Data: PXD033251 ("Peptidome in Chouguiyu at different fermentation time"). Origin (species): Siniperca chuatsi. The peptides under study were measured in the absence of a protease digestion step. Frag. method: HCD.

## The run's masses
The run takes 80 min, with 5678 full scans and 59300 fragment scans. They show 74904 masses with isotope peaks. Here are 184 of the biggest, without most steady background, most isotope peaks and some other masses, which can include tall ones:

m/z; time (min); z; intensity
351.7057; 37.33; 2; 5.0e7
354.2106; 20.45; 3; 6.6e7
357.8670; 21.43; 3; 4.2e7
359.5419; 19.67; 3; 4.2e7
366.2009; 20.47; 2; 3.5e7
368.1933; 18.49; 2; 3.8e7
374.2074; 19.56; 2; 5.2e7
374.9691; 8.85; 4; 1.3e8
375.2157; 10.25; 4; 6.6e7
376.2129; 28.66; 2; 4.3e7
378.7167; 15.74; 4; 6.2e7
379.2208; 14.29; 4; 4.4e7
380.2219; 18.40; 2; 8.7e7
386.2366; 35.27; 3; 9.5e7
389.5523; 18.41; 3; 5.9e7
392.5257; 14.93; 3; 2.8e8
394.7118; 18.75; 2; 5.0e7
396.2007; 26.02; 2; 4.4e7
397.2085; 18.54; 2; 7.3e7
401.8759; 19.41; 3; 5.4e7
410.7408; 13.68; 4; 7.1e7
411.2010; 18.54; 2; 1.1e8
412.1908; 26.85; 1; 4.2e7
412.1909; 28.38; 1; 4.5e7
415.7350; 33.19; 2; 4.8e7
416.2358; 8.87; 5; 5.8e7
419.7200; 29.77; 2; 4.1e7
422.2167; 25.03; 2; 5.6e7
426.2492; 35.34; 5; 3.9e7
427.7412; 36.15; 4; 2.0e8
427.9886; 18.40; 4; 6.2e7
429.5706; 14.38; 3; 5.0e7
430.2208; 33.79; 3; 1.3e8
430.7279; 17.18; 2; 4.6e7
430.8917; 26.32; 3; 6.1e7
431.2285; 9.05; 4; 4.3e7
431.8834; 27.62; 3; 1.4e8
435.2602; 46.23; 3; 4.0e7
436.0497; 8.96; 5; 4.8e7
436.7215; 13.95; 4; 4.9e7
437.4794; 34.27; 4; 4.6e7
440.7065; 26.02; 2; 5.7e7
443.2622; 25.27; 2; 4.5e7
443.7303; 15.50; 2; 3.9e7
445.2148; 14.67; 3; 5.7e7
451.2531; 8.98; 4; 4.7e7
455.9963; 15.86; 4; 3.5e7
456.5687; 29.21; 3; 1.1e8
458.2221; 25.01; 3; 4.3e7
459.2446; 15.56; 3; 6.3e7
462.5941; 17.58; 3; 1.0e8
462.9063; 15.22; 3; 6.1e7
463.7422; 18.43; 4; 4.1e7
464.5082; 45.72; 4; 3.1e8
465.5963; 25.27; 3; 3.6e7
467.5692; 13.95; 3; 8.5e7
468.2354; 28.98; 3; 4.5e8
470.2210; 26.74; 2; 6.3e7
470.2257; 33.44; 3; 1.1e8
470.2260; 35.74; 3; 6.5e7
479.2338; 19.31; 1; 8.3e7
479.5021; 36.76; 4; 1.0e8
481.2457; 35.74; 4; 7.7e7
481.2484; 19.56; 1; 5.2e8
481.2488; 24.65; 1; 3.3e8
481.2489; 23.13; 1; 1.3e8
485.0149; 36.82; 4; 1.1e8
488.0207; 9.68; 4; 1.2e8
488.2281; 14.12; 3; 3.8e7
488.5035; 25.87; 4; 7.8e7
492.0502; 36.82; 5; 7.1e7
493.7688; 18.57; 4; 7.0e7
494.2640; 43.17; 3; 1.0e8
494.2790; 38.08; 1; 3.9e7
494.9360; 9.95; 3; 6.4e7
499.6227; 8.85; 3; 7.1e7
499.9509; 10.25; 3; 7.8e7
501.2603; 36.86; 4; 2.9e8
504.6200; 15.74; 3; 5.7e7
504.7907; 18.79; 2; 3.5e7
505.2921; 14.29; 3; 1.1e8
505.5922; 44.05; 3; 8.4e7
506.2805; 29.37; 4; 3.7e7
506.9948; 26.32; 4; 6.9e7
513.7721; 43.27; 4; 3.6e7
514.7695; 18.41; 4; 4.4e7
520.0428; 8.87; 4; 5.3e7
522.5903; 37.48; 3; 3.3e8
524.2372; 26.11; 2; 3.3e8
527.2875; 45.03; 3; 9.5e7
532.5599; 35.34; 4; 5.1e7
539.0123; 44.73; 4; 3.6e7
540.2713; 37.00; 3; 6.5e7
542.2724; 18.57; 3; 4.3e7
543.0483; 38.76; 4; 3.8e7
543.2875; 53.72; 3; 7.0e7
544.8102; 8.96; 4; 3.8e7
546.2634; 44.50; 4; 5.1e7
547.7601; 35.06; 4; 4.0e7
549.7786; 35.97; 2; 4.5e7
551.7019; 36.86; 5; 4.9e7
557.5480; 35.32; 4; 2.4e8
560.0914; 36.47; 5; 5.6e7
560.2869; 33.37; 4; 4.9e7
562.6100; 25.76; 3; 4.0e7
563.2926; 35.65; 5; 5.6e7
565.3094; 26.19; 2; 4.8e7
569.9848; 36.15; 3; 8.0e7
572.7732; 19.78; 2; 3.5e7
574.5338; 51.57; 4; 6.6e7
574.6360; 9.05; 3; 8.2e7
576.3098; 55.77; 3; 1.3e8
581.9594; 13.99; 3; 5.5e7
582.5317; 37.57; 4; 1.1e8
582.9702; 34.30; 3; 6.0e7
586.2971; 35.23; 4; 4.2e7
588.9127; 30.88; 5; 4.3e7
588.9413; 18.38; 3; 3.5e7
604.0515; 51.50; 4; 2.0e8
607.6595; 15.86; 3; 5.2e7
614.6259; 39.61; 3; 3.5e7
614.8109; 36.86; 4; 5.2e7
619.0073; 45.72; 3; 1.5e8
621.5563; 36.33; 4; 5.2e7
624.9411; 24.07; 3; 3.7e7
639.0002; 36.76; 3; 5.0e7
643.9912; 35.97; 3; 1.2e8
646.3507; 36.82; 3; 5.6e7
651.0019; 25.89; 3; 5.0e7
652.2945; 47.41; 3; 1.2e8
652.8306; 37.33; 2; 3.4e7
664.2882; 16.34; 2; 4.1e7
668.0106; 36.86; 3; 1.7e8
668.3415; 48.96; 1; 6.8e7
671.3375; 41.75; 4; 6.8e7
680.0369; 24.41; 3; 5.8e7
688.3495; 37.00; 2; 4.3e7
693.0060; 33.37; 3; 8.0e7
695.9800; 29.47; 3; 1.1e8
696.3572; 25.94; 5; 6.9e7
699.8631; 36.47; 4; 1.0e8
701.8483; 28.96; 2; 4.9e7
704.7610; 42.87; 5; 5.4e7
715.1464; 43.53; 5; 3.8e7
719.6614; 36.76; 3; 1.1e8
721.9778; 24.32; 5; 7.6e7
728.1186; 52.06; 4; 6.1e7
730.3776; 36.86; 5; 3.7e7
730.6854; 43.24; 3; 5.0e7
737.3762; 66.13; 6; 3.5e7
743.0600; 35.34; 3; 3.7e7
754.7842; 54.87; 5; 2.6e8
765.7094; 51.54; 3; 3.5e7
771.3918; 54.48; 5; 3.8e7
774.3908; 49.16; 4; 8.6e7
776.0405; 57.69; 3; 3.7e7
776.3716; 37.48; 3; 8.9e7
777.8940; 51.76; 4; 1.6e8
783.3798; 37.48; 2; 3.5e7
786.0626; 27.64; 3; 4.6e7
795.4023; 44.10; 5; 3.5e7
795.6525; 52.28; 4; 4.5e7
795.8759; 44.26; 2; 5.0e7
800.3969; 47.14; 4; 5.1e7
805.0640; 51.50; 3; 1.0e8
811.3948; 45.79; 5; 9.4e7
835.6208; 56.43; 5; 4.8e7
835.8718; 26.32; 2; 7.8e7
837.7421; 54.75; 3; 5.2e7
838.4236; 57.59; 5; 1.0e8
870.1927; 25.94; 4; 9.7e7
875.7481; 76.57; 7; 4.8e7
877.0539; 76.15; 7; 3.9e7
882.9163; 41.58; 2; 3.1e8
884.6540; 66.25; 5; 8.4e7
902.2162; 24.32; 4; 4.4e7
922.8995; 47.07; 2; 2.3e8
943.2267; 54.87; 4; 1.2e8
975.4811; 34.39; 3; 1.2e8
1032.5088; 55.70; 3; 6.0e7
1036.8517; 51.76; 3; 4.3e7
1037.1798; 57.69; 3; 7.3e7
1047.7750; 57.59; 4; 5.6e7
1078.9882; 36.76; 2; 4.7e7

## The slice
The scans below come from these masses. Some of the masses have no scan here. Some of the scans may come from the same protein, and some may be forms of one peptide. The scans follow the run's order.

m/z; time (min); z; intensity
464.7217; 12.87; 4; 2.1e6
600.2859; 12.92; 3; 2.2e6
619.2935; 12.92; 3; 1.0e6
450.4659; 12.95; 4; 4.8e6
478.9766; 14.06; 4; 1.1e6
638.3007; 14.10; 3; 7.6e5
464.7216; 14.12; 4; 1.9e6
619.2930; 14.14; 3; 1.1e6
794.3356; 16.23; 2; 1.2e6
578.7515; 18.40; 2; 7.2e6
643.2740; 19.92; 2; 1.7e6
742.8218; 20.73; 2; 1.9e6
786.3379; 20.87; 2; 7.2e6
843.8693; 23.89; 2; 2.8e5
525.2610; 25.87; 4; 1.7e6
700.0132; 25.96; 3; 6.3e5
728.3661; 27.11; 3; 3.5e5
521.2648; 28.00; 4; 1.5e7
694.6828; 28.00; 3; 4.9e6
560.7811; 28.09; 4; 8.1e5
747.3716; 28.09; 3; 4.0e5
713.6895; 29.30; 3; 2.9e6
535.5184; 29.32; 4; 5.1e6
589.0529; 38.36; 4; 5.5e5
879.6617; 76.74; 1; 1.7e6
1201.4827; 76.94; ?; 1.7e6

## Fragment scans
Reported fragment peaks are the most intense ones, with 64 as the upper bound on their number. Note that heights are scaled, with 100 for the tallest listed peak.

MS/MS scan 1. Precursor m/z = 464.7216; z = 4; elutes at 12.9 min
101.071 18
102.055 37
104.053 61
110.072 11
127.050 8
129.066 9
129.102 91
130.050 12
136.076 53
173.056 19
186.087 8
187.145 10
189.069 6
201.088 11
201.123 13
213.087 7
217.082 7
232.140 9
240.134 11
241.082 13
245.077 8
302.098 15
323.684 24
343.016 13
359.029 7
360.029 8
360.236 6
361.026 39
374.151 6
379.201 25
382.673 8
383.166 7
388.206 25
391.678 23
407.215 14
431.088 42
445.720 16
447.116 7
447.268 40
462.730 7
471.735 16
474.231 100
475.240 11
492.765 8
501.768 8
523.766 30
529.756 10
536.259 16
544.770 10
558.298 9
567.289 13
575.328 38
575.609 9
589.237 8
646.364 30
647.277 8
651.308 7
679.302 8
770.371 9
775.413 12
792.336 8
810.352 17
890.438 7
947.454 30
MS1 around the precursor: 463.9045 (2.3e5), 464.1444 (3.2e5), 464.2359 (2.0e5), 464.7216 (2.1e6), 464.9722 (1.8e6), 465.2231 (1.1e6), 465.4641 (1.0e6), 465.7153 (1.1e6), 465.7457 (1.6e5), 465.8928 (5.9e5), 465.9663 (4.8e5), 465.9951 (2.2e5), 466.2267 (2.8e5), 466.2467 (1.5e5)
Proposed peptide: MGQKDSYVGDEAQSKRG
P(correct): 0.99
Source protein: Skeletal muscle alpha-actin (Q6TKP3, Siniperca chuatsi)
Peaks accounted for: imm(Q) (101.071); imm(E) (102.055); imm(M) (104.053); imm(Y) (136.076); internal GD (173.056); internal GQ (186.087); b(2) (189.069); internal EA (201.088); internal DE-CO (217.082); y(2) (232.140); internal DE (245.077); internal GDE (302.098); y(6)++ (323.684); y(3) (360.236); y(7)-H2O++ (379.201); y(7)++ (388.206); y(8)++ (445.720); y(4) (447.268); y(9)++ (474.231); y(10)++ (523.766); y(5)-NH3 (558.298); y(5) (575.328); y(16)+++ (575.609); y(6) (646.364); b(6) (647.277); y(14)++ (770.371); y(7) (775.413); b(7)-H2O (792.336); b(7) (810.352); y(8) (890.438); y(9) (947.454)

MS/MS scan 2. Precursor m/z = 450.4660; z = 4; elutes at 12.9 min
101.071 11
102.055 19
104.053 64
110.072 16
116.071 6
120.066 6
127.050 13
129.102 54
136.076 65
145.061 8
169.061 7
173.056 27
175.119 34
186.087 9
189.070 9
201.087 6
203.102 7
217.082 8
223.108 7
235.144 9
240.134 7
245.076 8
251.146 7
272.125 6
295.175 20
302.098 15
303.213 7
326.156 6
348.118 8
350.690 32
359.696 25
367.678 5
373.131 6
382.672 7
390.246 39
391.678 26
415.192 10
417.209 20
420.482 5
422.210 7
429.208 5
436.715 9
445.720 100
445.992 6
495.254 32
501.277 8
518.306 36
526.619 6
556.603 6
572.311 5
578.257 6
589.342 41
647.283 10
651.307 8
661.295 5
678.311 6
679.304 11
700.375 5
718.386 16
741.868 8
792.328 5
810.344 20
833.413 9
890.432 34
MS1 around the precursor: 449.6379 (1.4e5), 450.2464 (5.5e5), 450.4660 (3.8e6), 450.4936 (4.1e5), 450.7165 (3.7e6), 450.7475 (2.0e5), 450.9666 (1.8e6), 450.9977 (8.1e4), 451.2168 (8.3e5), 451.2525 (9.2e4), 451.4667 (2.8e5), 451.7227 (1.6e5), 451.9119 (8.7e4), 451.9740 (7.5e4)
Relative to scan 1, the neutral mass is about 57.02 Da lighter. The peaks in common include that scan's b(2), b(6) and b(7). Shifted by that mass: that scan's y(2) to 175.119 (y(1) here), y(3) to 303.213 (y(2) here), y(4) to 390.246 (y(3) here), y(5) to 518.306 (y(4) here), y(6) to 589.342 (y(5) here).
Proposed peptide: MGQKDSYVGDEAQSKR
P(correct): 0.99
Source protein: Skeletal muscle alpha-actin (Q6TKP3, Siniperca chuatsi)
Peaks accounted for: imm(Q) (101.071); imm(E) (102.055); imm(M) (104.053); imm(Y) (136.076); internal GD-CO (145.061); internal GD (173.056); y(1) (175.119); internal GQ (186.087); b(2) (189.070); internal EA (201.087); internal DE-CO (217.082); y(6)+++ (240.134); internal DE (245.076); y(4)-NH3++ (251.146); internal VGD (272.125); y(5)++ (295.175); internal GDE (302.098); y(2) (303.213); y(6)-H2O++ (350.690); y(6)++ (359.696); y(3) (390.246); y(7)++ (417.209); internal GQKD (429.208); y(8)-H2O++ (436.715); y(8)++ (445.720); y(9)++ (495.254); y(4)-NH3 (501.277); y(4) (518.306); y(15)+++ (556.603); y(5)-NH3 (572.311); y(5) (589.342); b(6) (647.283); y(6)-H2O (700.375); y(6) (718.386); y(13)++ (741.868); b(7)-H2O (792.328); b(7) (810.344); y(7) (833.413); y(8) (890.432)

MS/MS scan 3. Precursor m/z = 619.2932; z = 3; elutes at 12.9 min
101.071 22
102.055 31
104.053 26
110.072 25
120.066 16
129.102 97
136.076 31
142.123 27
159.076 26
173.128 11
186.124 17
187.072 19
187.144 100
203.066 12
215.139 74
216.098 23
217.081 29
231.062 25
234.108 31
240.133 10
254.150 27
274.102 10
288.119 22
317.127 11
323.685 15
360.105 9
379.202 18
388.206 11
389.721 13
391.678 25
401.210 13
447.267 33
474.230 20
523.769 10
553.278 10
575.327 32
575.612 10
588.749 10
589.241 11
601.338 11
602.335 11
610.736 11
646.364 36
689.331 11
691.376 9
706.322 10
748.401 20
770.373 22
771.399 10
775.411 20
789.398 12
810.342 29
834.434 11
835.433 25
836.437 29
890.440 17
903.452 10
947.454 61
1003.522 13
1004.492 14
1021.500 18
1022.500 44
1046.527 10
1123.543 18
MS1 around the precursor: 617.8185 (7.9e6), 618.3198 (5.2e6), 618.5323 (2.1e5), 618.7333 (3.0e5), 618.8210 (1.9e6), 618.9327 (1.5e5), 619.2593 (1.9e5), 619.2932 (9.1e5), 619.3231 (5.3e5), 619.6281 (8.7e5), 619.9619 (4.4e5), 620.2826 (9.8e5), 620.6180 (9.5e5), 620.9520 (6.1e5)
The same neutral mass as scan 1, at another charge and at about the same time. The peaks in common include scan 1's y(7), y(7)++, y(8), y(9), y(9)++, y(10)++, y(14)++ and y(16)+++.
Proposed peptide: MGQKDSYVGDEAQSKRG
P(correct): 0.99
Source protein: Skeletal muscle alpha-actin (Q6TKP3, Siniperca chuatsi)
Peaks accounted for: imm(Q) (101.071); imm(E) (102.055); imm(M) (104.053); imm(Y) (136.076); b(3) (317.127); y(6)++ (323.685); y(7)-H2O++ (379.202); y(7)++ (388.206); y(4) (447.267); y(9)++ (474.230); y(10)++ (523.769); y(5) (575.327); y(16)+++ (575.612); y(6) (646.364); y(13)++ (706.322); y(14)++ (770.373); y(7) (775.411); b(7) (810.342); y(8) (890.440); y(9) (947.454); y(10) (1046.527)

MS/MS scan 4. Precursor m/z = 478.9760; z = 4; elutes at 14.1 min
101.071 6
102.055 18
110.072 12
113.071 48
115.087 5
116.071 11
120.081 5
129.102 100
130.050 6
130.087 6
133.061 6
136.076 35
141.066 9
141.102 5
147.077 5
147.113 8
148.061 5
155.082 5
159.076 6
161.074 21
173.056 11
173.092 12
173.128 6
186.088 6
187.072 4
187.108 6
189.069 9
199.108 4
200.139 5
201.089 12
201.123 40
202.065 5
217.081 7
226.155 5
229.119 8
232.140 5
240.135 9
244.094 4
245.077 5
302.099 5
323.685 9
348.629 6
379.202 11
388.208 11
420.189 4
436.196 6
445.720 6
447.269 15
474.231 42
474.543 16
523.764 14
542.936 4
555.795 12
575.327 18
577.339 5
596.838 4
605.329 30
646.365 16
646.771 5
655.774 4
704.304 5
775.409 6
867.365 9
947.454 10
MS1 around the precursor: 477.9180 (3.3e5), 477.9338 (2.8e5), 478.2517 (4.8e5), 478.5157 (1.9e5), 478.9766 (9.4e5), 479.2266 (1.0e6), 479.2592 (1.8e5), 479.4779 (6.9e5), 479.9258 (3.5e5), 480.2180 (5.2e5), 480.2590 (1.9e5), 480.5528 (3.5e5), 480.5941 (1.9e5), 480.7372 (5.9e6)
Against scan 3, this peptide measures about 57.02 Da heavier. The peaks in common include scan 3's y(5), y(6), y(6)++, y(7), y(7)++, y(9), y(9)++ and y(10)++. Moved by the same mass: scan 3's b(7) to 867.365 (b(8) here).
Proposed peptide: GMGQKDSYVGDEAQSKRG
P(correct): 0.99
Source protein: Skeletal muscle alpha-actin (Q6TKP3, Siniperca chuatsi)
Peaks accounted for: imm(Q) (101.071); imm(E) (102.055); imm(Y) (136.076); a(2) (161.074); b(2) (189.069); y(2) (232.140); internal GDE (302.099); y(6)++ (323.685); y(7)-H2O++ (379.202); y(7)++ (388.208); y(8)++ (445.720); y(4) (447.269); y(9)++ (474.231); y(10)++ (523.764); y(5) (575.327); y(6) (646.365); b(7) (704.304); y(7) (775.409); b(8) (867.365); y(9) (947.454)

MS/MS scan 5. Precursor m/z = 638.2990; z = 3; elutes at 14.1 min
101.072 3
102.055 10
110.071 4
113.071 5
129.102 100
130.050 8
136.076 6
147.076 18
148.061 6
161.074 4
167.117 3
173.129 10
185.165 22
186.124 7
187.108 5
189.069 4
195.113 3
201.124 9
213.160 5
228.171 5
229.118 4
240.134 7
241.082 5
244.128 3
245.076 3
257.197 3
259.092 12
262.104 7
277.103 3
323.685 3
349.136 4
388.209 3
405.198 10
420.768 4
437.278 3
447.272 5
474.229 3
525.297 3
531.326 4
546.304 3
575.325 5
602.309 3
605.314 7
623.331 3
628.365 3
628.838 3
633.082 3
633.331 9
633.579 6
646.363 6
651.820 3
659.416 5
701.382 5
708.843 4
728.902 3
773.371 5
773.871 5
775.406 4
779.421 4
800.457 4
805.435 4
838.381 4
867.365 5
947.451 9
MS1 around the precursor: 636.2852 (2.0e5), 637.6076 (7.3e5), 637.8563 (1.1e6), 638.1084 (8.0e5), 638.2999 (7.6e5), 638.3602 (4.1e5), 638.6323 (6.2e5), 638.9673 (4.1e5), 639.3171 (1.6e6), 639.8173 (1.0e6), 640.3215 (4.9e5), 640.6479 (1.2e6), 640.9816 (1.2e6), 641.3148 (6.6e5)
The same neutral mass as scan 4, in a different charge state and at about the same time. The peaks in common include scan 4's y(4), y(5), y(6), y(6)++, y(7), y(7)++, y(9) and y(9)++.
Proposed peptide: GMGQKDSYVGDEAQSKRG
P(correct): 0.90
Source protein: Skeletal muscle alpha-actin (Q6TKP3, Siniperca chuatsi)
Peaks accounted for: imm(Q) (101.072); imm(E) (102.055); imm(Y) (136.076); a(2) (161.074); b(2) (189.069); y(6)++ (323.685); y(7)++ (388.209); y(4) (447.272); y(9)++ (474.229); y(5) (575.325); y(6) (646.363); y(7) (775.406); b(8) (867.365); y(9) (947.451)

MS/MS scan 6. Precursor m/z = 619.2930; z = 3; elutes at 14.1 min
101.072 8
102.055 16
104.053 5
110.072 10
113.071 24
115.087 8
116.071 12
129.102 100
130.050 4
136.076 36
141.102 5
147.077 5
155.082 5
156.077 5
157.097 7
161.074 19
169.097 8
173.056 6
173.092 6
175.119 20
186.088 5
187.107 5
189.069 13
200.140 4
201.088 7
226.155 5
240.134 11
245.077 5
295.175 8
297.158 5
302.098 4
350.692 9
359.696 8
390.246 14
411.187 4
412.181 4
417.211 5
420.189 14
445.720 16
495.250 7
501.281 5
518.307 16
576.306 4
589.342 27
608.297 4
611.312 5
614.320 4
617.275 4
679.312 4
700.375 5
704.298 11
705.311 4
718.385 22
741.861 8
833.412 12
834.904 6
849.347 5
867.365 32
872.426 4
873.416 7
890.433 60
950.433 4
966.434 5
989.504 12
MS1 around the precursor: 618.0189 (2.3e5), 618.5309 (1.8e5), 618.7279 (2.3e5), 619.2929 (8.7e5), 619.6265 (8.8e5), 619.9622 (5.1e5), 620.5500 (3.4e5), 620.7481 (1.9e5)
Relative to scan 4, this peptide measures about 57.02 Da lighter. The peaks in common include scan 4's b(2), b(7) and b(8). Moved by the same mass, divided by the ion's charge: that scan's y(2) to 175.119 (y(1) here), y(4) to 390.246 (y(3) here), y(5) to 518.307 (y(4) here), y(6) to 589.342 (y(5) here), y(6)++ to 295.175 (y(5)++ here).
Proposed peptide: GMGQKDSYVGDEAQSKR
P(correct): 0.99
Source protein: Skeletal muscle alpha-actin (Q6TKP3, Siniperca chuatsi)
Peaks accounted for: imm(Q) (101.072); imm(E) (102.055); imm(M) (104.053); internal VG-CO (129.102); imm(Y) (136.076); internal VG (157.097); a(2) (161.074); internal GD (173.056); internal EA-CO (173.092); y(1) (175.119); internal GQ (186.088); b(2) (189.069); internal EA (201.088); internal DE (245.077); y(5)++ (295.175); internal GDE (302.098); y(6)-H2O++ (350.692); y(6)++ (359.696); y(3) (390.246); y(7)++ (417.211); y(8)++ (445.720); y(9)++ (495.250); y(4)-NH3 (501.281); y(4) (518.307); y(5) (589.342); b(6) (617.275); y(6)-H2O (700.375); b(7) (704.298); y(6) (718.385); y(13)++ (741.861); y(7) (833.412); b(8) (867.365); y(8)-H2O (872.426); y(8) (890.433); b(9) (966.434); y(9) (989.504)

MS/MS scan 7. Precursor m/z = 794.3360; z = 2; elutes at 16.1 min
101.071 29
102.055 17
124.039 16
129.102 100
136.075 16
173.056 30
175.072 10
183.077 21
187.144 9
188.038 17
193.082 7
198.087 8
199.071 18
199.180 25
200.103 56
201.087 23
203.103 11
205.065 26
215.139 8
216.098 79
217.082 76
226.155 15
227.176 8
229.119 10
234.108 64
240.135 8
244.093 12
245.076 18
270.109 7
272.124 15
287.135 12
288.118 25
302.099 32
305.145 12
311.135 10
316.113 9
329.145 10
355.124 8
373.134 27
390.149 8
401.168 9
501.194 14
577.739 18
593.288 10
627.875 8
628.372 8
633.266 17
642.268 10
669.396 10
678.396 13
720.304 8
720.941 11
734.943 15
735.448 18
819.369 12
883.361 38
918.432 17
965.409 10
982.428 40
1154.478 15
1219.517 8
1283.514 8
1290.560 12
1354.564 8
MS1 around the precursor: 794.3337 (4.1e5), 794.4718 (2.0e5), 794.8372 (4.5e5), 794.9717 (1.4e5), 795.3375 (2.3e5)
Proposed peptide: GM(+15.99)GQKDSYVGDEAQS
P(correct): 0.99
Source protein: Skeletal muscle alpha-actin (Q6TKP3, Siniperca chuatsi)
Peaks accounted for: imm(Q) (101.071); imm(E) (102.055); imm(Y) (136.075); b(3)-CH4SO (198.087); b(2) (205.065); y(2)-H2O (216.098); y(2)-NH3 (217.082); y(2) (234.108); internal VGD (272.124); y(3)-H2O (287.135); y(3)-NH3 (288.118); internal GDE (302.099); y(3) (305.145); internal EAQ-H2O (311.135); internal DEA (316.113); internal EAQ (329.145); internal GDEA (373.134); b(4) (390.149); internal VGDE (401.168); b(11)++ (577.739); b(6) (633.266); b(12)++ (642.268); b(7) (720.304); b(8)-CH4SO (819.369); b(8) (883.361); b(9)-CH4SO (918.432); b(9)-NH3 (965.409); b(9) (982.428); b(11) (1154.478); b(12)-CH4SO (1219.517); b(12) (1283.514); b(13)-CH4SO (1290.560); b(13) (1354.564)

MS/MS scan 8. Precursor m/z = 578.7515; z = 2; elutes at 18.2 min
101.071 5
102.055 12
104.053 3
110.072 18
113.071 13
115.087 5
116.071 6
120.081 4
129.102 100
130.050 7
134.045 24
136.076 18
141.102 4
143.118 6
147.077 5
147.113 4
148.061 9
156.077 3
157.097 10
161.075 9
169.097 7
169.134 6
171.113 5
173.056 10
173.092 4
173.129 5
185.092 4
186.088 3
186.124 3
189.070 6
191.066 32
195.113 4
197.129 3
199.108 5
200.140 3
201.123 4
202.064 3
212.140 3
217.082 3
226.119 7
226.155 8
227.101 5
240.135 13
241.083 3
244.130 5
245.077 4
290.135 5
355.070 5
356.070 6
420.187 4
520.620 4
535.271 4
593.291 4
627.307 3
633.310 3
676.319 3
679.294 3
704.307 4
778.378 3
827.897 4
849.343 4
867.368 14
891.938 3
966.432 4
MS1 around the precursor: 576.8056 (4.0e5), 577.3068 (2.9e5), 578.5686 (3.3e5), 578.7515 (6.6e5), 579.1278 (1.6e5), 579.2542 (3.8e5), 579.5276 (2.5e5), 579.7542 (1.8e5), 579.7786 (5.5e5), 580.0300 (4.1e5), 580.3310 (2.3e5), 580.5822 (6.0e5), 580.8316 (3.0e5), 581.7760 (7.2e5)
Relative to scan 6, the neutral mass is about 699.37 Da lighter. Shared peaks include scan 6's b(2), b(7), b(8) and b(9). Shifted by that mass: that scan's y(7) to 134.045 (y(1) here), y(8) to 191.066 (y(2) here), y(9) to 290.135 (y(3) here).
Proposed peptide: GMGQKDSYVGD
P(correct): 0.99
Source protein: Skeletal muscle alpha-actin (Q6TKP3, Siniperca chuatsi)
Peaks accounted for: imm(Q) (101.071); imm(M) (104.053); y(1) (134.045); imm(Y) (136.076); a(2) (161.075); y(2)-H2O (173.056); b(2) (189.070); y(2) (191.066); y(3) (290.135); b(7) (704.307); b(8) (867.368); b(9) (966.432)

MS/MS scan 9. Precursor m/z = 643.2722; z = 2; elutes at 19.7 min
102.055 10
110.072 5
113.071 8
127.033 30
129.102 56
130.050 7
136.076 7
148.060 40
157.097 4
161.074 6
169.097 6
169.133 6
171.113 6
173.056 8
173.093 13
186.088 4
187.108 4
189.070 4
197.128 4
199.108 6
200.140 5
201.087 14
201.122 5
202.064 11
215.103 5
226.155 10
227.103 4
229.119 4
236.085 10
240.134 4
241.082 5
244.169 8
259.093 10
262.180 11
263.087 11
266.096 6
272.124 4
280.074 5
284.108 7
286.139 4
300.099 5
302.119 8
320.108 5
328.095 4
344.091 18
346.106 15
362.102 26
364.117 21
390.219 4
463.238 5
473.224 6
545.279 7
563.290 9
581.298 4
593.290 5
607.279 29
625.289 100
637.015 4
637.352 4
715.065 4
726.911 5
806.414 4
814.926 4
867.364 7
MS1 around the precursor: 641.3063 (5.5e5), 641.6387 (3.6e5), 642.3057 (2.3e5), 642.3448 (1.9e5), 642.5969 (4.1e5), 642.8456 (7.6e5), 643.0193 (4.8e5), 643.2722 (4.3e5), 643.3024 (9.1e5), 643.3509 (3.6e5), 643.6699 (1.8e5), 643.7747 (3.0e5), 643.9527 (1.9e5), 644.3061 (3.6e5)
Relative to scan 8, this peptide measures about 129.04 Da heavier. Shared peaks include that scan's b(2) and b(8). Shifted by that mass: that scan's y(1) to 263.087 (y(2) here), y(2) to 320.108 (y(3) here).
Proposed peptide: GMGQKDSYVGDE
P(correct): 0.90
Source protein: Skeletal muscle alpha-actin (Q6TKP3, Siniperca chuatsi)
Peaks accounted for: imm(E) (102.055); y(1)-H2O (130.050); imm(Y) (136.076); y(1) (148.060); a(2) (161.074); b(2) (189.070); y(2) (263.087); y(3) (320.108); b(8) (867.364)

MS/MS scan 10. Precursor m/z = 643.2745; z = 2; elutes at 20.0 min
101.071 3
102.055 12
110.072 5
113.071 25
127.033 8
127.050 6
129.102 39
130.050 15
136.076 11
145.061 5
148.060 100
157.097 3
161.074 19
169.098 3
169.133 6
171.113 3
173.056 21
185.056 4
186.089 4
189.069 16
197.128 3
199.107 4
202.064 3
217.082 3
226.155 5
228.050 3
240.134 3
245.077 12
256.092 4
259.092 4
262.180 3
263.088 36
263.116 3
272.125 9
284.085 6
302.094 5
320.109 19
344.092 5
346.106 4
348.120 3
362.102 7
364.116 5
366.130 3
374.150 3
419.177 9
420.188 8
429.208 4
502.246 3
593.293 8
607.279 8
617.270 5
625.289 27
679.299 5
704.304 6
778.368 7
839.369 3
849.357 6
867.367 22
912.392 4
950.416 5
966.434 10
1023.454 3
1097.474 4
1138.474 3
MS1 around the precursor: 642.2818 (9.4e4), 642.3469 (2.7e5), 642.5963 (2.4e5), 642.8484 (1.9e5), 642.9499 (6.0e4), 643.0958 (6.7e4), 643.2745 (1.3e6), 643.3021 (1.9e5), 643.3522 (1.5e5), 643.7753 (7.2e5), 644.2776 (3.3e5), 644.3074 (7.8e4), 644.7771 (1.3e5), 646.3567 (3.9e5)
Same precursor as scan 9 and at about the same time. The peaks in common include scan 9's b(2), b(8), y(1), y(2) and y(3).
Proposed peptide: GMGQKDSYVGDE
P(correct): 0.99
Source protein: Skeletal muscle alpha-actin (Q6TKP3, Siniperca chuatsi)
Peaks accounted for: imm(Q) (101.071); imm(E) (102.055); internal VG-CO (129.102); y(1)-H2O (130.050); imm(Y) (136.076); internal GD-CO (145.061); y(1) (148.060); internal VG (157.097); a(2) (161.074); internal GD (173.056); internal GQ (186.089); b(2) (189.069); y(2)-H2O (245.077); y(2) (263.088); internal VGD (272.125); y(3)-H2O (302.094); y(3) (320.109); internal DSY-H2O (348.120); internal DSY (366.130); b(4) (374.150); y(4) (419.177); internal GQKD (429.208); b(5) (502.246); b(6) (617.270); b(7) (704.304); a(8) (839.369); b(8)-H2O (849.357); b(8) (867.367); y(8) (912.392); b(9) (966.434); b(10) (1023.454); y(10) (1097.474); b(11) (1138.474)

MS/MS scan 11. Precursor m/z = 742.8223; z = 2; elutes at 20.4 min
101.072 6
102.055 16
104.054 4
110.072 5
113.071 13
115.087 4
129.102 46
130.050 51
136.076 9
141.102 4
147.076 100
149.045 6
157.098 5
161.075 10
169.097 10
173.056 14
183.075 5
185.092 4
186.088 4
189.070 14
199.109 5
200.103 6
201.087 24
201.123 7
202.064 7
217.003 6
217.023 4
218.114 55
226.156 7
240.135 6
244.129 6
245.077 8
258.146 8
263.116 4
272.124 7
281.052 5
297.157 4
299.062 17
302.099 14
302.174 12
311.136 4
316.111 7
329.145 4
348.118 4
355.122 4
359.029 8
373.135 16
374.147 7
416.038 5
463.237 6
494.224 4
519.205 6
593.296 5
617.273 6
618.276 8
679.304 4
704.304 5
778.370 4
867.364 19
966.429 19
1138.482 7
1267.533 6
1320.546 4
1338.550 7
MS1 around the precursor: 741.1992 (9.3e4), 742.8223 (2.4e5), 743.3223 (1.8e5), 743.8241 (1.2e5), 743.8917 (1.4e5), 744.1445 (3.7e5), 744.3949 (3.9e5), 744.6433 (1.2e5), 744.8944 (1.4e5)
Relative to scan 10, this peptide measures about 199.10 Da heavier. Shared peaks include scan 10's b(2), b(4), b(6), b(7), b(8), b(9) and b(11). Moved by the same mass: scan 10's y(3) to 519.205 (y(5) here), y(4) to 618.276 (y(6) here).
Proposed peptide: GMGQKDSYVGDEAQ
P(correct): 0.99
Source protein: Skeletal muscle alpha-actin (Q6TKP3, Siniperca chuatsi)
Peaks accounted for: imm(Q) (101.072); imm(E) (102.055); imm(M) (104.054); internal VG-CO (129.102); y(1)-NH3 (130.050); imm(Y) (136.076); y(1) (147.076); internal VG (157.098); a(2) (161.075); internal GD (173.056); internal GQ (186.088); b(2) (189.070); y(2)-H2O (200.103); y(2)-NH3 (201.087); y(2) (218.114); internal KD (244.129); internal DE (245.077); internal VGD (272.124); internal GDE (302.099); internal DEA (316.111); y(3)-H2O (329.145); internal GDEA (373.135); b(4) (374.147); internal KDSY (494.224); y(5) (519.205); b(6) (617.273); y(6) (618.276); b(7) (704.304); b(8) (867.364); b(9) (966.429); b(11) (1138.482); b(12) (1267.533); b(13)-H2O (1320.546); b(13) (1338.550)

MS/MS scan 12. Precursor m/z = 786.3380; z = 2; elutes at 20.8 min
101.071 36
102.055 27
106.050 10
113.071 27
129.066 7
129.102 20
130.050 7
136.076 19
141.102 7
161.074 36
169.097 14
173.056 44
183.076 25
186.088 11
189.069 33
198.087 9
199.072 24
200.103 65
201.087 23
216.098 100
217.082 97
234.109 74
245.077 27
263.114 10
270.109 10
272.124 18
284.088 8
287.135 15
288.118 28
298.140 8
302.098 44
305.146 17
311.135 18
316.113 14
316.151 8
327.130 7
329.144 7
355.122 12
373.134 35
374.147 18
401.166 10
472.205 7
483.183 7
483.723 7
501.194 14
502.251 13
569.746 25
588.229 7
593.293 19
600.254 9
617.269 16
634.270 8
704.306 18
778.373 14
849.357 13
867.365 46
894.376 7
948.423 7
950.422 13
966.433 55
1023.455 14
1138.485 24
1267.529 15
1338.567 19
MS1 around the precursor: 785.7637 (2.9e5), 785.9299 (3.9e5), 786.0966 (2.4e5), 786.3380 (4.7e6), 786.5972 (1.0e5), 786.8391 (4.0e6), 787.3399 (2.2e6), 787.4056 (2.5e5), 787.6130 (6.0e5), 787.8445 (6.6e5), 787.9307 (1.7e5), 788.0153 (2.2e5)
Compared with scan 7, the neutral mass is about 16.00 Da lighter. Recurring here: scan 7's y(2) and y(3). Shifted by that mass: that scan's b(2) to 189.069, b(4) to 374.147, b(6) to 617.269, b(7) to 704.306, b(8) to 867.365.
Proposed peptide: GMGQKDSYVGDEAQS
P(correct): 0.99
Source protein: Skeletal muscle alpha-actin (Q6TKP3, Siniperca chuatsi)
Peaks accounted for: imm(Q) (101.071); imm(E) (102.055); y(1) (106.050); imm(Y) (136.076); a(2) (161.074); internal GD (173.056); internal EA-H2O (183.076); internal GQ (186.088); b(2) (189.069); internal AQ (200.103); internal EA (201.087); y(2)-H2O (216.098); y(2)-NH3 (217.082); y(2) (234.109); internal DE (245.077); internal VGD (272.124); internal GDE-H2O (284.088); y(3)-H2O (287.135); y(3)-NH3 (288.118); internal GDE (302.098); y(3) (305.146); internal EAQ-H2O (311.135); internal DEA (316.113); internal EAQ (329.144); internal GDEA (373.134); b(4) (374.147); internal VGDE (401.166); b(9)++ (483.723); b(5) (502.251); b(11)++ (569.746); y(6)-H2O (588.229); b(6) (617.269); b(12)++ (634.270); b(7) (704.306); b(8)-H2O (849.357); b(8) (867.365); b(9)-H2O (948.423); b(9) (966.433); b(10) (1023.455); b(11) (1138.485); b(12) (1267.529); b(13) (1338.567)

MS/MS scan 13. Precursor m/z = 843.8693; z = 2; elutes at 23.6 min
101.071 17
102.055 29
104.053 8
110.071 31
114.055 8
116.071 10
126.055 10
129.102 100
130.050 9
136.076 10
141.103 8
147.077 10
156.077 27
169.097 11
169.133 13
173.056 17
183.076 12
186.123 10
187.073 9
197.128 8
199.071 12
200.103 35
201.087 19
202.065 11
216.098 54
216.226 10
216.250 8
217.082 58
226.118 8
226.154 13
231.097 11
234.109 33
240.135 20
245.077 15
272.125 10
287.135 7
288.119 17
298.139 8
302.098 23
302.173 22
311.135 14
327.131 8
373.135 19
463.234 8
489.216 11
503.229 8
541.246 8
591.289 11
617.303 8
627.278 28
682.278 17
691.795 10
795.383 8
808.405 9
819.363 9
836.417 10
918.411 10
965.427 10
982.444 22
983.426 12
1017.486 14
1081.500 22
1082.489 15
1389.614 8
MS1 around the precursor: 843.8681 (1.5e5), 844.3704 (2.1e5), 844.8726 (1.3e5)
Compared with scan 7, this peptide measures about 99.07 Da heavier. The peaks in common include that scan's y(2). Moved by the same mass, divided by the ion's charge: scan 7's b(4) to 489.216 (b(5) here), b(7) to 819.363 (b(8) here), b(8) to 982.444 (b(9) here), b(9) to 1081.500 (b(10) here), b(11)++ to 627.278 (b(12)++ here).
Proposed peptide: VGM(+15.99)GQKDSYVGDEAQS
P(correct): 0.99
Source protein: Skeletal muscle alpha-actin (Q6TKP3, Siniperca chuatsi)
Peaks accounted for: imm(Q) (101.071); imm(E) (102.055); imm(M) (104.053); a(2) (129.102); imm(Y) (136.076); y(2)-H2O (216.098); y(2)-NH3 (217.082); y(2) (234.109); b(3)-CH4SO (240.135); internal VGD (272.125); y(3)-H2O (287.135); y(3)-NH3 (288.119); internal GDE (302.098); internal GDEA (373.135); b(5) (489.216); b(10)++ (541.246); b(6) (617.303); b(12)++ (627.278); b(13)++ (691.795); b(8) (819.363); b(9) (982.444); b(10) (1081.500)

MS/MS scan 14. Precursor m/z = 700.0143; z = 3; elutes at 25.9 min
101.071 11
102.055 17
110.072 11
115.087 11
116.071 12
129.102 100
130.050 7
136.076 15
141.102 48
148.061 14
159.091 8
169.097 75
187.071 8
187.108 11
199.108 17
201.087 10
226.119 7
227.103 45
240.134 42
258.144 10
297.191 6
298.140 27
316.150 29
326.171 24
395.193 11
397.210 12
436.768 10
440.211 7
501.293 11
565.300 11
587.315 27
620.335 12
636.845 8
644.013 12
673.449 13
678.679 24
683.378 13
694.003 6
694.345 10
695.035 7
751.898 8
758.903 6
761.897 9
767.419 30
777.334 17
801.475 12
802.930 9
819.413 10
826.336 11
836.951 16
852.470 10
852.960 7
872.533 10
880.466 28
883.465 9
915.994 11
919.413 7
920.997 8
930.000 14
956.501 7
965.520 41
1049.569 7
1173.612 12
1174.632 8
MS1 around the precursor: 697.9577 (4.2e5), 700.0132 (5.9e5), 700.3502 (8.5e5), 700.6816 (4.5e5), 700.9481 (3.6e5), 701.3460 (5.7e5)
Proposed peptide: M(+15.99)GQKDSYVGDEAQSKRGIL
P(correct): 0.90
Source protein: Skeletal muscle alpha-actin (Q6TKP3, Siniperca chuatsi)
Peaks accounted for: imm(Q) (101.071); imm(E) (102.055); imm(Y) (136.076); y(8)++ (436.768); y(9)++ (501.293); y(11)++ (587.315); y(12)++ (636.845); y(6) (673.449); precursor-CH4SO+++ (678.679); precursor-H2O+++ (694.003); precursor-NH3+++ (694.345); y(14)++ (761.897); y(15)++ (819.413); b(7) (826.336); y(8) (872.533); y(16)++ (883.465); y(11) (1173.612)

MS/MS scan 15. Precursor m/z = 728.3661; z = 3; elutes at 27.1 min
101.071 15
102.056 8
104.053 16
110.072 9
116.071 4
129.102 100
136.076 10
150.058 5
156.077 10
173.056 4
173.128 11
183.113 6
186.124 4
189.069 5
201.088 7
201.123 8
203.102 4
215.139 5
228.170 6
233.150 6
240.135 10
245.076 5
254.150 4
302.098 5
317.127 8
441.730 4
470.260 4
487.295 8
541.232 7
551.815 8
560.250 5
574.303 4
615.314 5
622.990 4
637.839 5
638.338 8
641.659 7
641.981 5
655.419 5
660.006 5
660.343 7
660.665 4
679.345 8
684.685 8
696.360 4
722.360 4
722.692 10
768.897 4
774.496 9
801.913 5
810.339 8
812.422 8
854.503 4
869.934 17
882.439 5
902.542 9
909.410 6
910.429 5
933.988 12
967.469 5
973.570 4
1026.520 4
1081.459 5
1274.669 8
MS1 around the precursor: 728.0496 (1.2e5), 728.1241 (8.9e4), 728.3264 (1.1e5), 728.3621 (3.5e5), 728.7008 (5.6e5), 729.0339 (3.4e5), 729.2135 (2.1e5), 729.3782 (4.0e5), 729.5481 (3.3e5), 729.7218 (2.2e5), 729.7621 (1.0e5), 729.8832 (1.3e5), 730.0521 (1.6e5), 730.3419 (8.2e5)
Compared with scan 3, this peptide measures about 327.22 Da heavier. The peaks in common include scan 3's b(3) and b(7). Moved by the same mass, divided by the ion's charge: scan 3's y(4) to 774.496 (y(7) here), y(5) to 902.542 (y(8) here), y(6) to 973.570 (y(9) here), y(6)++ to 487.295 (y(9)++ here), y(7)++ to 551.815 (y(10)++ here).
Proposed peptide: MGQKDSYVGDEAQSKRGILT
P(correct): 0.99
Source protein: Skeletal muscle alpha-actin (Q6TKP3, Siniperca chuatsi)
Peaks accounted for: imm(Q) (101.071); y(1)-H2O (102.056); imm(M) (104.053); imm(Y) (136.076); b(2) (189.069); y(2)-H2O (215.139); y(2) (233.150); internal GDE (302.098); b(3) (317.127); y(9)++ (487.295); b(10)++ (541.232); y(10)++ (551.815); b(5) (560.250); y(17)+++ (622.990); y(12)++ (637.839); y(19)+++ (684.685); precursor-H2O+++ (722.360); precursor-NH3+++ (722.692); y(14)++ (768.897); y(7) (774.496); b(7) (810.339); y(15)++ (812.422); y(16)++ (869.934); y(8) (902.542); b(8) (909.410); b(17)-H2O++ (910.429); y(17)++ (933.988); b(18)-NH3++ (967.469); y(9) (973.570); y(19)++ (1026.520); b(10) (1081.459); y(12) (1274.669)

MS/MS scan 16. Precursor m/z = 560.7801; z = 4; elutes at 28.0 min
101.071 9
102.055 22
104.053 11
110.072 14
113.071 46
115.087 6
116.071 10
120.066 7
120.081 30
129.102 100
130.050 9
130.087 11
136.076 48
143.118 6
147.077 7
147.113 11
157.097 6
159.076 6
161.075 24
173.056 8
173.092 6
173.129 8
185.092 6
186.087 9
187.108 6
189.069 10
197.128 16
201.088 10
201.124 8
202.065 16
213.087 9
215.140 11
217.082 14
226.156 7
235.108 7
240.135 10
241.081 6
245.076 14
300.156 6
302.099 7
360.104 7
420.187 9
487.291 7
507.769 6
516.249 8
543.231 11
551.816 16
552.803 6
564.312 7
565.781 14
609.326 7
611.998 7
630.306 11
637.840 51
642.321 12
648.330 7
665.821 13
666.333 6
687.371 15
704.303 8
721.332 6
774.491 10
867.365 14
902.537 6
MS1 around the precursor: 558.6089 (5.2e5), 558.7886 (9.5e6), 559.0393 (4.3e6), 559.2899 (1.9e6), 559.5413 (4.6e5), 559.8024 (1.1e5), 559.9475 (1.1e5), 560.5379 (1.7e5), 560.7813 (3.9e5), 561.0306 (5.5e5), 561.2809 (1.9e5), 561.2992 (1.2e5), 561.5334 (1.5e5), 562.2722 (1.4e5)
Relative to scan 15, this peptide measures about 57.01 Da heavier. The peaks in common include that scan's y(7), y(8), y(9)++, y(10)++ and y(12)++. Moved by the same mass: that scan's b(7) to 867.365 (b(8) here).
Proposed peptide: GMGQKDSYVGDEAQSKRGILT
P(correct): 0.99
Source protein: Skeletal muscle alpha-actin (Q6TKP3, Siniperca chuatsi)
Peaks accounted for: imm(Q) (101.071); y(1)-H2O (102.055); imm(M) (104.053); y(1) (120.066); imm(Y) (136.076); a(2) (161.075); b(2) (189.069); y(2)-H2O (215.140); internal GDE (302.099); y(9)++ (487.291); y(10)++ (551.816); y(11)++ (609.326); y(12)++ (637.840); y(13)++ (687.371); b(7) (704.303); y(7) (774.491); b(8) (867.365); y(8) (902.537)

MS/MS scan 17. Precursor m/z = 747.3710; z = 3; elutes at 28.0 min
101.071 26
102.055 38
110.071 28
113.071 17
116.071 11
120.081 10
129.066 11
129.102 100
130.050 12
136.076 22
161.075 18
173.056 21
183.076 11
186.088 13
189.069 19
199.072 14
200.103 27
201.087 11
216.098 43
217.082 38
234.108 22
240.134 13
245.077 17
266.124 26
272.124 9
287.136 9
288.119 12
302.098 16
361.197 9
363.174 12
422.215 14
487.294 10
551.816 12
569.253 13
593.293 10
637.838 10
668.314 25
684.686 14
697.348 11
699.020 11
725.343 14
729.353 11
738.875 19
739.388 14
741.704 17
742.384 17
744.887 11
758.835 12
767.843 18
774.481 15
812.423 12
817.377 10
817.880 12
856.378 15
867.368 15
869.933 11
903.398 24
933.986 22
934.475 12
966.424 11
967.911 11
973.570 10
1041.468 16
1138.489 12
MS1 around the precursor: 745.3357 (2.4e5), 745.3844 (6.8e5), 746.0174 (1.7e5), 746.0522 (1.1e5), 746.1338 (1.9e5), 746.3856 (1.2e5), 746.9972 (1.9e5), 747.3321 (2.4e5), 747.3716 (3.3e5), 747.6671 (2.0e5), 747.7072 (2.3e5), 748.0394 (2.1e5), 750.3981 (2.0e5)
Same neutral mass as scan 16, in a different charge state and at about the same time. Shared peaks include that scan's b(2), b(8), y(7), y(9)++, y(10)++ and y(12)++.
Proposed peptide: GMGQKDSYVGDEAQSKRGILT
P(correct): 0.90
Source protein: Skeletal muscle alpha-actin (Q6TKP3, Siniperca chuatsi)
Peaks accounted for: imm(Q) (101.071); y(1)-H2O (102.055); imm(Y) (136.076); a(2) (161.075); b(2) (189.069); internal VGD (272.124); internal AQS (287.136); internal GDE (302.098); y(9)++ (487.294); y(10)++ (551.816); y(12)++ (637.838); y(19)+++ (684.686); precursor-NH3+++ (741.704); y(7) (774.481); y(15)++ (812.423); b(8) (867.368); y(16)++ (869.933); y(17)++ (933.986); b(9) (966.424); y(9) (973.570); b(11) (1138.489)

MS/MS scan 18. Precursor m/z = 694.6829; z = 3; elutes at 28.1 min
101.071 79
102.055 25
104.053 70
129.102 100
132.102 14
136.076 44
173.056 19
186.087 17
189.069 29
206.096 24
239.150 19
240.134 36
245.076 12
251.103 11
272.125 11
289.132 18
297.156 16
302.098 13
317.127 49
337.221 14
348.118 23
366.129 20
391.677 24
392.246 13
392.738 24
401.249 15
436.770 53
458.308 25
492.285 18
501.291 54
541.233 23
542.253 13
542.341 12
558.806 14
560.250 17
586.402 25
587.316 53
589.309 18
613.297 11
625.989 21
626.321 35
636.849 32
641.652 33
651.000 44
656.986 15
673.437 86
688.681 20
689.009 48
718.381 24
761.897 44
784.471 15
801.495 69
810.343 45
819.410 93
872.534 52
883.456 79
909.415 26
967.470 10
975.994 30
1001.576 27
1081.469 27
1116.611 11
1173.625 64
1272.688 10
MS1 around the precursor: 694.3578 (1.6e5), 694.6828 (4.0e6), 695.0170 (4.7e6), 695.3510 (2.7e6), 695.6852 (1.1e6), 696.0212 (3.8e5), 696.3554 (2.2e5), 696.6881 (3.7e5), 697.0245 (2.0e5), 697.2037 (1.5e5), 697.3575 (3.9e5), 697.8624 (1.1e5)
Compared with scan 14, this peptide measures about 15.99 Da lighter. Shared peaks include scan 14's y(8)++, y(9)++, y(11), y(11)++, y(12)++, y(14)++, y(15)++ and y(16)++. Moved by the same mass: that scan's b(7) to 810.343.
Proposed peptide: MGQKDSYVGDEAQSKRGIL
P(correct): 0.99
Source protein: Skeletal muscle alpha-actin (Q6TKP3, Siniperca chuatsi)
Peaks accounted for: imm(Q) (101.071); imm(E) (102.055); imm(M) (104.053); y(1) (132.102); imm(Y) (136.076); internal GD (173.056); internal GQ (186.087); b(2) (189.069); internal DE (245.076); internal SY (251.103); internal VGD (272.125); a(3) (289.132); internal GDE (302.098); b(3) (317.127); y(6)++ (337.221); internal DSY-H2O (348.118); internal DSY (366.129); y(7)-H2O++ (392.246); y(7)-NH3++ (392.738); y(7)++ (401.249); y(8)++ (436.770); y(4) (458.308); y(9)-H2O++ (492.285); y(9)++ (501.291); b(10)++ (541.233); y(10)++ (558.806); b(5) (560.250); y(5) (586.402); y(11)++ (587.316); y(16)+++ (589.309); y(12)++ (636.849); y(18)+++ (651.000); y(6) (673.437); precursor-H2O+++ (688.681); precursor-NH3+++ (689.009); y(13)++ (718.381); y(14)++ (761.897); y(7)-NH3 (784.471); y(7) (801.495); b(7) (810.343); y(15)++ (819.410); y(8) (872.534); y(16)++ (883.456); b(8) (909.415); y(18)++ (975.994); y(9) (1001.576); b(10) (1081.469); y(10) (1116.611); y(11) (1173.625); y(12) (1272.688)

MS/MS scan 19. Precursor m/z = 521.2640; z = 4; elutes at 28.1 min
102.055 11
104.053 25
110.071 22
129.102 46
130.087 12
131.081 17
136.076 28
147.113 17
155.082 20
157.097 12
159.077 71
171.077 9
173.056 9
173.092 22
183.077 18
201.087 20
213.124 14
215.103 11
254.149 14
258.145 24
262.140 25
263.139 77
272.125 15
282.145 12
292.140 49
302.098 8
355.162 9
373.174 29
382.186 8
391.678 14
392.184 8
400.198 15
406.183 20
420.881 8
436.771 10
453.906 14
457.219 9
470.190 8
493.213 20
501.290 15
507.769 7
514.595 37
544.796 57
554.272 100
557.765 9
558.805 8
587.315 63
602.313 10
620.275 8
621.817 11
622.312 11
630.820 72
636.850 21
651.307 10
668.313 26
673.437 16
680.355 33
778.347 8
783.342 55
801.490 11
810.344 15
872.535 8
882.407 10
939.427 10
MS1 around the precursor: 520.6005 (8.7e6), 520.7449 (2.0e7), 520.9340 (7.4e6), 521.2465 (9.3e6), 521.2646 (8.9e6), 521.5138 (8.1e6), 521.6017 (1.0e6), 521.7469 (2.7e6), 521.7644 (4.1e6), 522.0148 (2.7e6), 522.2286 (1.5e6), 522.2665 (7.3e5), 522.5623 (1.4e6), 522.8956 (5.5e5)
The same neutral mass as scan 18, in a different charge state and at about the same time. The peaks in common include scan 18's y(6), y(7), y(8), y(8)++, y(9)++, y(10)++, y(11)++ and y(12)++.
Proposed peptide: MGQKDSYVGDEAQSKRGIL
P(correct): 0.90
Source protein: Skeletal muscle alpha-actin (Q6TKP3, Siniperca chuatsi)
Peaks accounted for: imm(E) (102.055); imm(M) (104.053); imm(Y) (136.076); y(8)++ (436.771); y(9)++ (501.290); y(10)++ (558.805); y(11)++ (587.315); y(12)++ (636.850); y(6) (673.437); y(7) (801.490); b(7) (810.344); y(8) (872.535); b(16)-NH3++ (882.407)

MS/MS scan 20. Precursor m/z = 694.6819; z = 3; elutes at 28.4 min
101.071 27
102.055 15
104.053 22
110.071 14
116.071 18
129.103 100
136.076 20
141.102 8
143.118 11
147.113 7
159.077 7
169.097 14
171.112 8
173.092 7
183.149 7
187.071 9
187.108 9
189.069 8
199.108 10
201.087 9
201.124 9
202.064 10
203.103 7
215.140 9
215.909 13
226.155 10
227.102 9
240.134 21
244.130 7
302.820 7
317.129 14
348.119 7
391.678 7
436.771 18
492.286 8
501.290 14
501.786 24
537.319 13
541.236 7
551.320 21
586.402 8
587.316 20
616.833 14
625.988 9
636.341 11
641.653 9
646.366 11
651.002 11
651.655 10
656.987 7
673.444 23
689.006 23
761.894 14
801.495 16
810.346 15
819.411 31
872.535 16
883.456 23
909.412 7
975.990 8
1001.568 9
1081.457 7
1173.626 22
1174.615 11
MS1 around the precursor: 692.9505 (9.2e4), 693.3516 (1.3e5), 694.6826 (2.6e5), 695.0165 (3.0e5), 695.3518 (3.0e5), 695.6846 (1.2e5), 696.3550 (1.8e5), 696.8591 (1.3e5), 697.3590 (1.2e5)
Same precursor as scan 18 and at about the same time. Recurring here: that scan's y(9), y(9)++, y(11), y(11)++, y(14)++, y(15)++, y(16)++ and y(18)+++.
Proposed peptide: MGQKDSYVGDEAQSKRGIL
P(correct): 0.99
Source protein: Skeletal muscle alpha-actin (Q6TKP3, Siniperca chuatsi)
Peaks accounted for: imm(Q) (101.071); imm(E) (102.055); imm(M) (104.053); imm(Y) (136.076); b(2) (189.069); b(3) (317.129); y(8)++ (436.771); y(9)-H2O++ (492.286); y(9)++ (501.290); b(10)++ (541.236); y(5) (586.402); y(11)++ (587.316); y(18)+++ (651.002); y(6) (673.444); precursor-NH3+++ (689.006); y(14)++ (761.894); y(7) (801.495); b(7) (810.346); y(15)++ (819.411); y(8) (872.535); y(16)++ (883.456); b(8) (909.412); y(9) (1001.568); b(10) (1081.457); y(11) (1173.626)

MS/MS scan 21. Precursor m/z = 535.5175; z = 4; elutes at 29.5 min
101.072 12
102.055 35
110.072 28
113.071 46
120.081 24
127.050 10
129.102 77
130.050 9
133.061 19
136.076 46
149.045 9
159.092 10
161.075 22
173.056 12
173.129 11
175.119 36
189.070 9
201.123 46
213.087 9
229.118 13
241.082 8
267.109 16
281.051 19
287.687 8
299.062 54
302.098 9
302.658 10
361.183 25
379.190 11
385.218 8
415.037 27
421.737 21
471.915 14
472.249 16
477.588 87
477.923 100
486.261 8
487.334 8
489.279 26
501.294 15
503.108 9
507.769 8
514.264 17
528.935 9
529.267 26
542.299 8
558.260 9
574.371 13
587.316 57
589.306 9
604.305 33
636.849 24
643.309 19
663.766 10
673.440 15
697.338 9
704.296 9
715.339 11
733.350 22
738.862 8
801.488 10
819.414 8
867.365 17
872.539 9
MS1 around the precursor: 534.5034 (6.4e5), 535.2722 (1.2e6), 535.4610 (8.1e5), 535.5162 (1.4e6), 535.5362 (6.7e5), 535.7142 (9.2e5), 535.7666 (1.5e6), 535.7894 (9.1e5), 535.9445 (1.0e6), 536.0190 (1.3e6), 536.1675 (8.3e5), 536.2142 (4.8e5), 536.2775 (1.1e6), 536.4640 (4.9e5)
Relative to scan 19, this peptide measures about 57.01 Da heavier. Shared peaks include that scan's y(6), y(7), y(8), y(9)++, y(11)++ and y(12)++. Shifted by that mass: scan 19's b(7) to 867.365 (b(8) here).
Proposed peptide: GMGQKDSYVGDEAQSKRGIL
P(correct): 0.99
Source protein: Skeletal muscle alpha-actin (Q6TKP3, Siniperca chuatsi)
Peaks accounted for: imm(Q) (101.072); imm(E) (102.055); imm(Y) (136.076); a(2) (161.075); b(2) (189.070); y(9)++ (501.294); y(11)++ (587.316); y(16)+++ (589.306); y(12)++ (636.849); y(6) (673.440); b(7) (704.296); y(7) (801.488); y(15)++ (819.414); b(8) (867.365); y(8) (872.539)

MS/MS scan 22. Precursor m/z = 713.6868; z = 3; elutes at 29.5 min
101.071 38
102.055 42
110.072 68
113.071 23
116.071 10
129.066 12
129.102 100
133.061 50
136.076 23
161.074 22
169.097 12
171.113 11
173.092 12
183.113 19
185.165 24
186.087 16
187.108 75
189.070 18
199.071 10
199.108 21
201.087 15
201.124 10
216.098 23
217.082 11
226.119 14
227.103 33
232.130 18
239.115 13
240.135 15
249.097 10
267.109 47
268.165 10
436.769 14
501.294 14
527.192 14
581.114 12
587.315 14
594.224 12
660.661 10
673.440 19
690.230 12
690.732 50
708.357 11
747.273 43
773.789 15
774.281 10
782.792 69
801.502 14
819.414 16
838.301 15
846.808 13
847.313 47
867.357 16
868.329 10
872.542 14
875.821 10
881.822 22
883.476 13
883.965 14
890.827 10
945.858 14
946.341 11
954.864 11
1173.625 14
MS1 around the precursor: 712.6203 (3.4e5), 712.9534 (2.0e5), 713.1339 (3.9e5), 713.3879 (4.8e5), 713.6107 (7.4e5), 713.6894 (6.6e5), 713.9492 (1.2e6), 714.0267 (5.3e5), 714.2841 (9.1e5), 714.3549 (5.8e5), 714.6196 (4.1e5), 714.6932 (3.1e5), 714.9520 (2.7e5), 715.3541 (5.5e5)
The same neutral mass as scan 21, in a different charge state and at about the same time. The peaks in common include scan 21's b(2), b(8), y(6), y(7), y(8), y(9)++, y(11)++ and y(15)++.
Proposed peptide: GMGQKDSYVGDEAQSKRGIL
P(correct): 0.90
Source protein: Skeletal muscle alpha-actin (Q6TKP3, Siniperca chuatsi)
Peaks accounted for: imm(Q) (101.071); imm(E) (102.055); imm(Y) (136.076); a(2) (161.074); b(2) (189.070); y(8)++ (436.769); y(9)++ (501.294); y(11)++ (587.315); y(6) (673.440); y(7) (801.502); y(15)++ (819.414); b(8) (867.357); y(8) (872.542); y(11) (1173.625)

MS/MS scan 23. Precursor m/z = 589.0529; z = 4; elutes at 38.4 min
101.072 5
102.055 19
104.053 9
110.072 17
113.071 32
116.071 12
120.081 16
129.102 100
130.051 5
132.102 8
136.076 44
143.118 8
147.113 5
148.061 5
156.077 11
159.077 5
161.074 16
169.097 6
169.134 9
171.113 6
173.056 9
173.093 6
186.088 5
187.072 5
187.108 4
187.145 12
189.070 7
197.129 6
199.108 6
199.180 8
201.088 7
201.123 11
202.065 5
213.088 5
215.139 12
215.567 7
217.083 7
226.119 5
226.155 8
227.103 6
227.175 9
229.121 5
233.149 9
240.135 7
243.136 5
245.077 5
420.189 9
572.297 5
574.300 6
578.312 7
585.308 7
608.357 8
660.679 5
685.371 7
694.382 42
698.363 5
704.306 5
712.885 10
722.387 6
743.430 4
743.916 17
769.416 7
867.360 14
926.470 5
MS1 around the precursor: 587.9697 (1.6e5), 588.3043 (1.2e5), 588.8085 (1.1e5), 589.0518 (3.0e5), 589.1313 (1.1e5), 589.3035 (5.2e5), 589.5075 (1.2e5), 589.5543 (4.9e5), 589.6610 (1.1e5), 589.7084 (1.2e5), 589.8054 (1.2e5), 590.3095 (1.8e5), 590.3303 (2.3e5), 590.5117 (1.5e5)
Compared with scan 16, this peptide measures about 113.09 Da heavier. Recurring here: scan 16's b(2), b(7) and b(8). Shifted by that mass, divided by the ion's charge: that scan's y(10)++ to 608.357 (y(11)++ here), y(12)++ to 694.382 (y(13)++ here), y(13)++ to 743.916 (y(14)++ here).
Proposed peptide: GMGQKDSYVGDEAQSKRGILTL
P(correct): 0.90
Source protein: Skeletal muscle alpha-actin (Q6TKP3, Siniperca chuatsi)
Peaks accounted for: imm(Q) (101.072); imm(E) (102.055); imm(M) (104.053); y(1) (132.102); imm(Y) (136.076); a(2) (161.074); b(2) (189.070); y(2)-H2O (215.139); y(2) (233.149); y(11)++ (608.357); y(18)+++ (660.679); y(13)-H2O++ (685.371); y(13)++ (694.382); b(7) (704.306); y(20)+++ (722.387); y(14)++ (743.916); b(8) (867.360); y(17)++ (926.470)

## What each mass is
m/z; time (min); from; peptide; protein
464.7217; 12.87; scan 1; MGQKDSYVGDEAQSKRG; Skeletal muscle alpha-actin (Q6TKP3)
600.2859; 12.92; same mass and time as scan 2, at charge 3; MGQKDSYVGDEAQSKR; Skeletal muscle alpha-actin (Q6TKP3)
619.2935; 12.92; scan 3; MGQKDSYVGDEAQSKRG; Skeletal muscle alpha-actin (Q6TKP3)
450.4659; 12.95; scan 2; MGQKDSYVGDEAQSKR; Skeletal muscle alpha-actin (Q6TKP3)
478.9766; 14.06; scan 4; GMGQKDSYVGDEAQSKRG; Skeletal muscle alpha-actin (Q6TKP3)
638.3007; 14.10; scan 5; GMGQKDSYVGDEAQSKRG; Skeletal muscle alpha-actin (Q6TKP3)
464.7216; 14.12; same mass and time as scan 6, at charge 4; GMGQKDSYVGDEAQSKR; Skeletal muscle alpha-actin (Q6TKP3)
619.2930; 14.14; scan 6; GMGQKDSYVGDEAQSKR; Skeletal muscle alpha-actin (Q6TKP3)
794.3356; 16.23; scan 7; GM(+15.99)GQKDSYVGDEAQS; Skeletal muscle alpha-actin (Q6TKP3)
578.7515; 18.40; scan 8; GMGQKDSYVGD; Skeletal muscle alpha-actin (Q6TKP3)
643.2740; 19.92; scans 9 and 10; GMGQKDSYVGDE; Skeletal muscle alpha-actin (Q6TKP3)
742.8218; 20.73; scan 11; GMGQKDSYVGDEAQ; Skeletal muscle alpha-actin (Q6TKP3)
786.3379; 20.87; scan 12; GMGQKDSYVGDEAQS; Skeletal muscle alpha-actin (Q6TKP3)
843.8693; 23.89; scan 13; VGM(+15.99)GQKDSYVGDEAQS; Skeletal muscle alpha-actin (Q6TKP3)
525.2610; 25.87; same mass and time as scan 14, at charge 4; M(+15.99)GQKDSYVGDEAQSKRGIL; Skeletal muscle alpha-actin (Q6TKP3)
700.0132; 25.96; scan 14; M(+15.99)GQKDSYVGDEAQSKRGIL; Skeletal muscle alpha-actin (Q6TKP3)
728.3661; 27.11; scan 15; MGQKDSYVGDEAQSKRGILT; Skeletal muscle alpha-actin (Q6TKP3)
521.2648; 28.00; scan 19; MGQKDSYVGDEAQSKRGIL; Skeletal muscle alpha-actin (Q6TKP3)
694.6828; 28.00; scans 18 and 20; MGQKDSYVGDEAQSKRGIL; Skeletal muscle alpha-actin (Q6TKP3)
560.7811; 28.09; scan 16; GMGQKDSYVGDEAQSKRGILT; Skeletal muscle alpha-actin (Q6TKP3)
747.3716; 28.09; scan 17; GMGQKDSYVGDEAQSKRGILT; Skeletal muscle alpha-actin (Q6TKP3)
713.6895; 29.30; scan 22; GMGQKDSYVGDEAQSKRGIL; Skeletal muscle alpha-actin (Q6TKP3)
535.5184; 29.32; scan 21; GMGQKDSYVGDEAQSKRGIL; Skeletal muscle alpha-actin (Q6TKP3)
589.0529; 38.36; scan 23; GMGQKDSYVGDEAQSKRGILTL; Skeletal muscle alpha-actin (Q6TKP3)
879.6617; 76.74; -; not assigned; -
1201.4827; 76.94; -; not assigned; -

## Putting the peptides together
- Scans 1, 2, 3, 4, 5, 6, 7, 8, 9, 10, 11, 12, 13, 14, 15, 16, 17, 18, 19, 20, 21, 22 and 23: 14 peptides of Skeletal muscle alpha-actin (Q6TKP3, Siniperca chuatsi). These scans cover residues 47-69 of its 377 residues.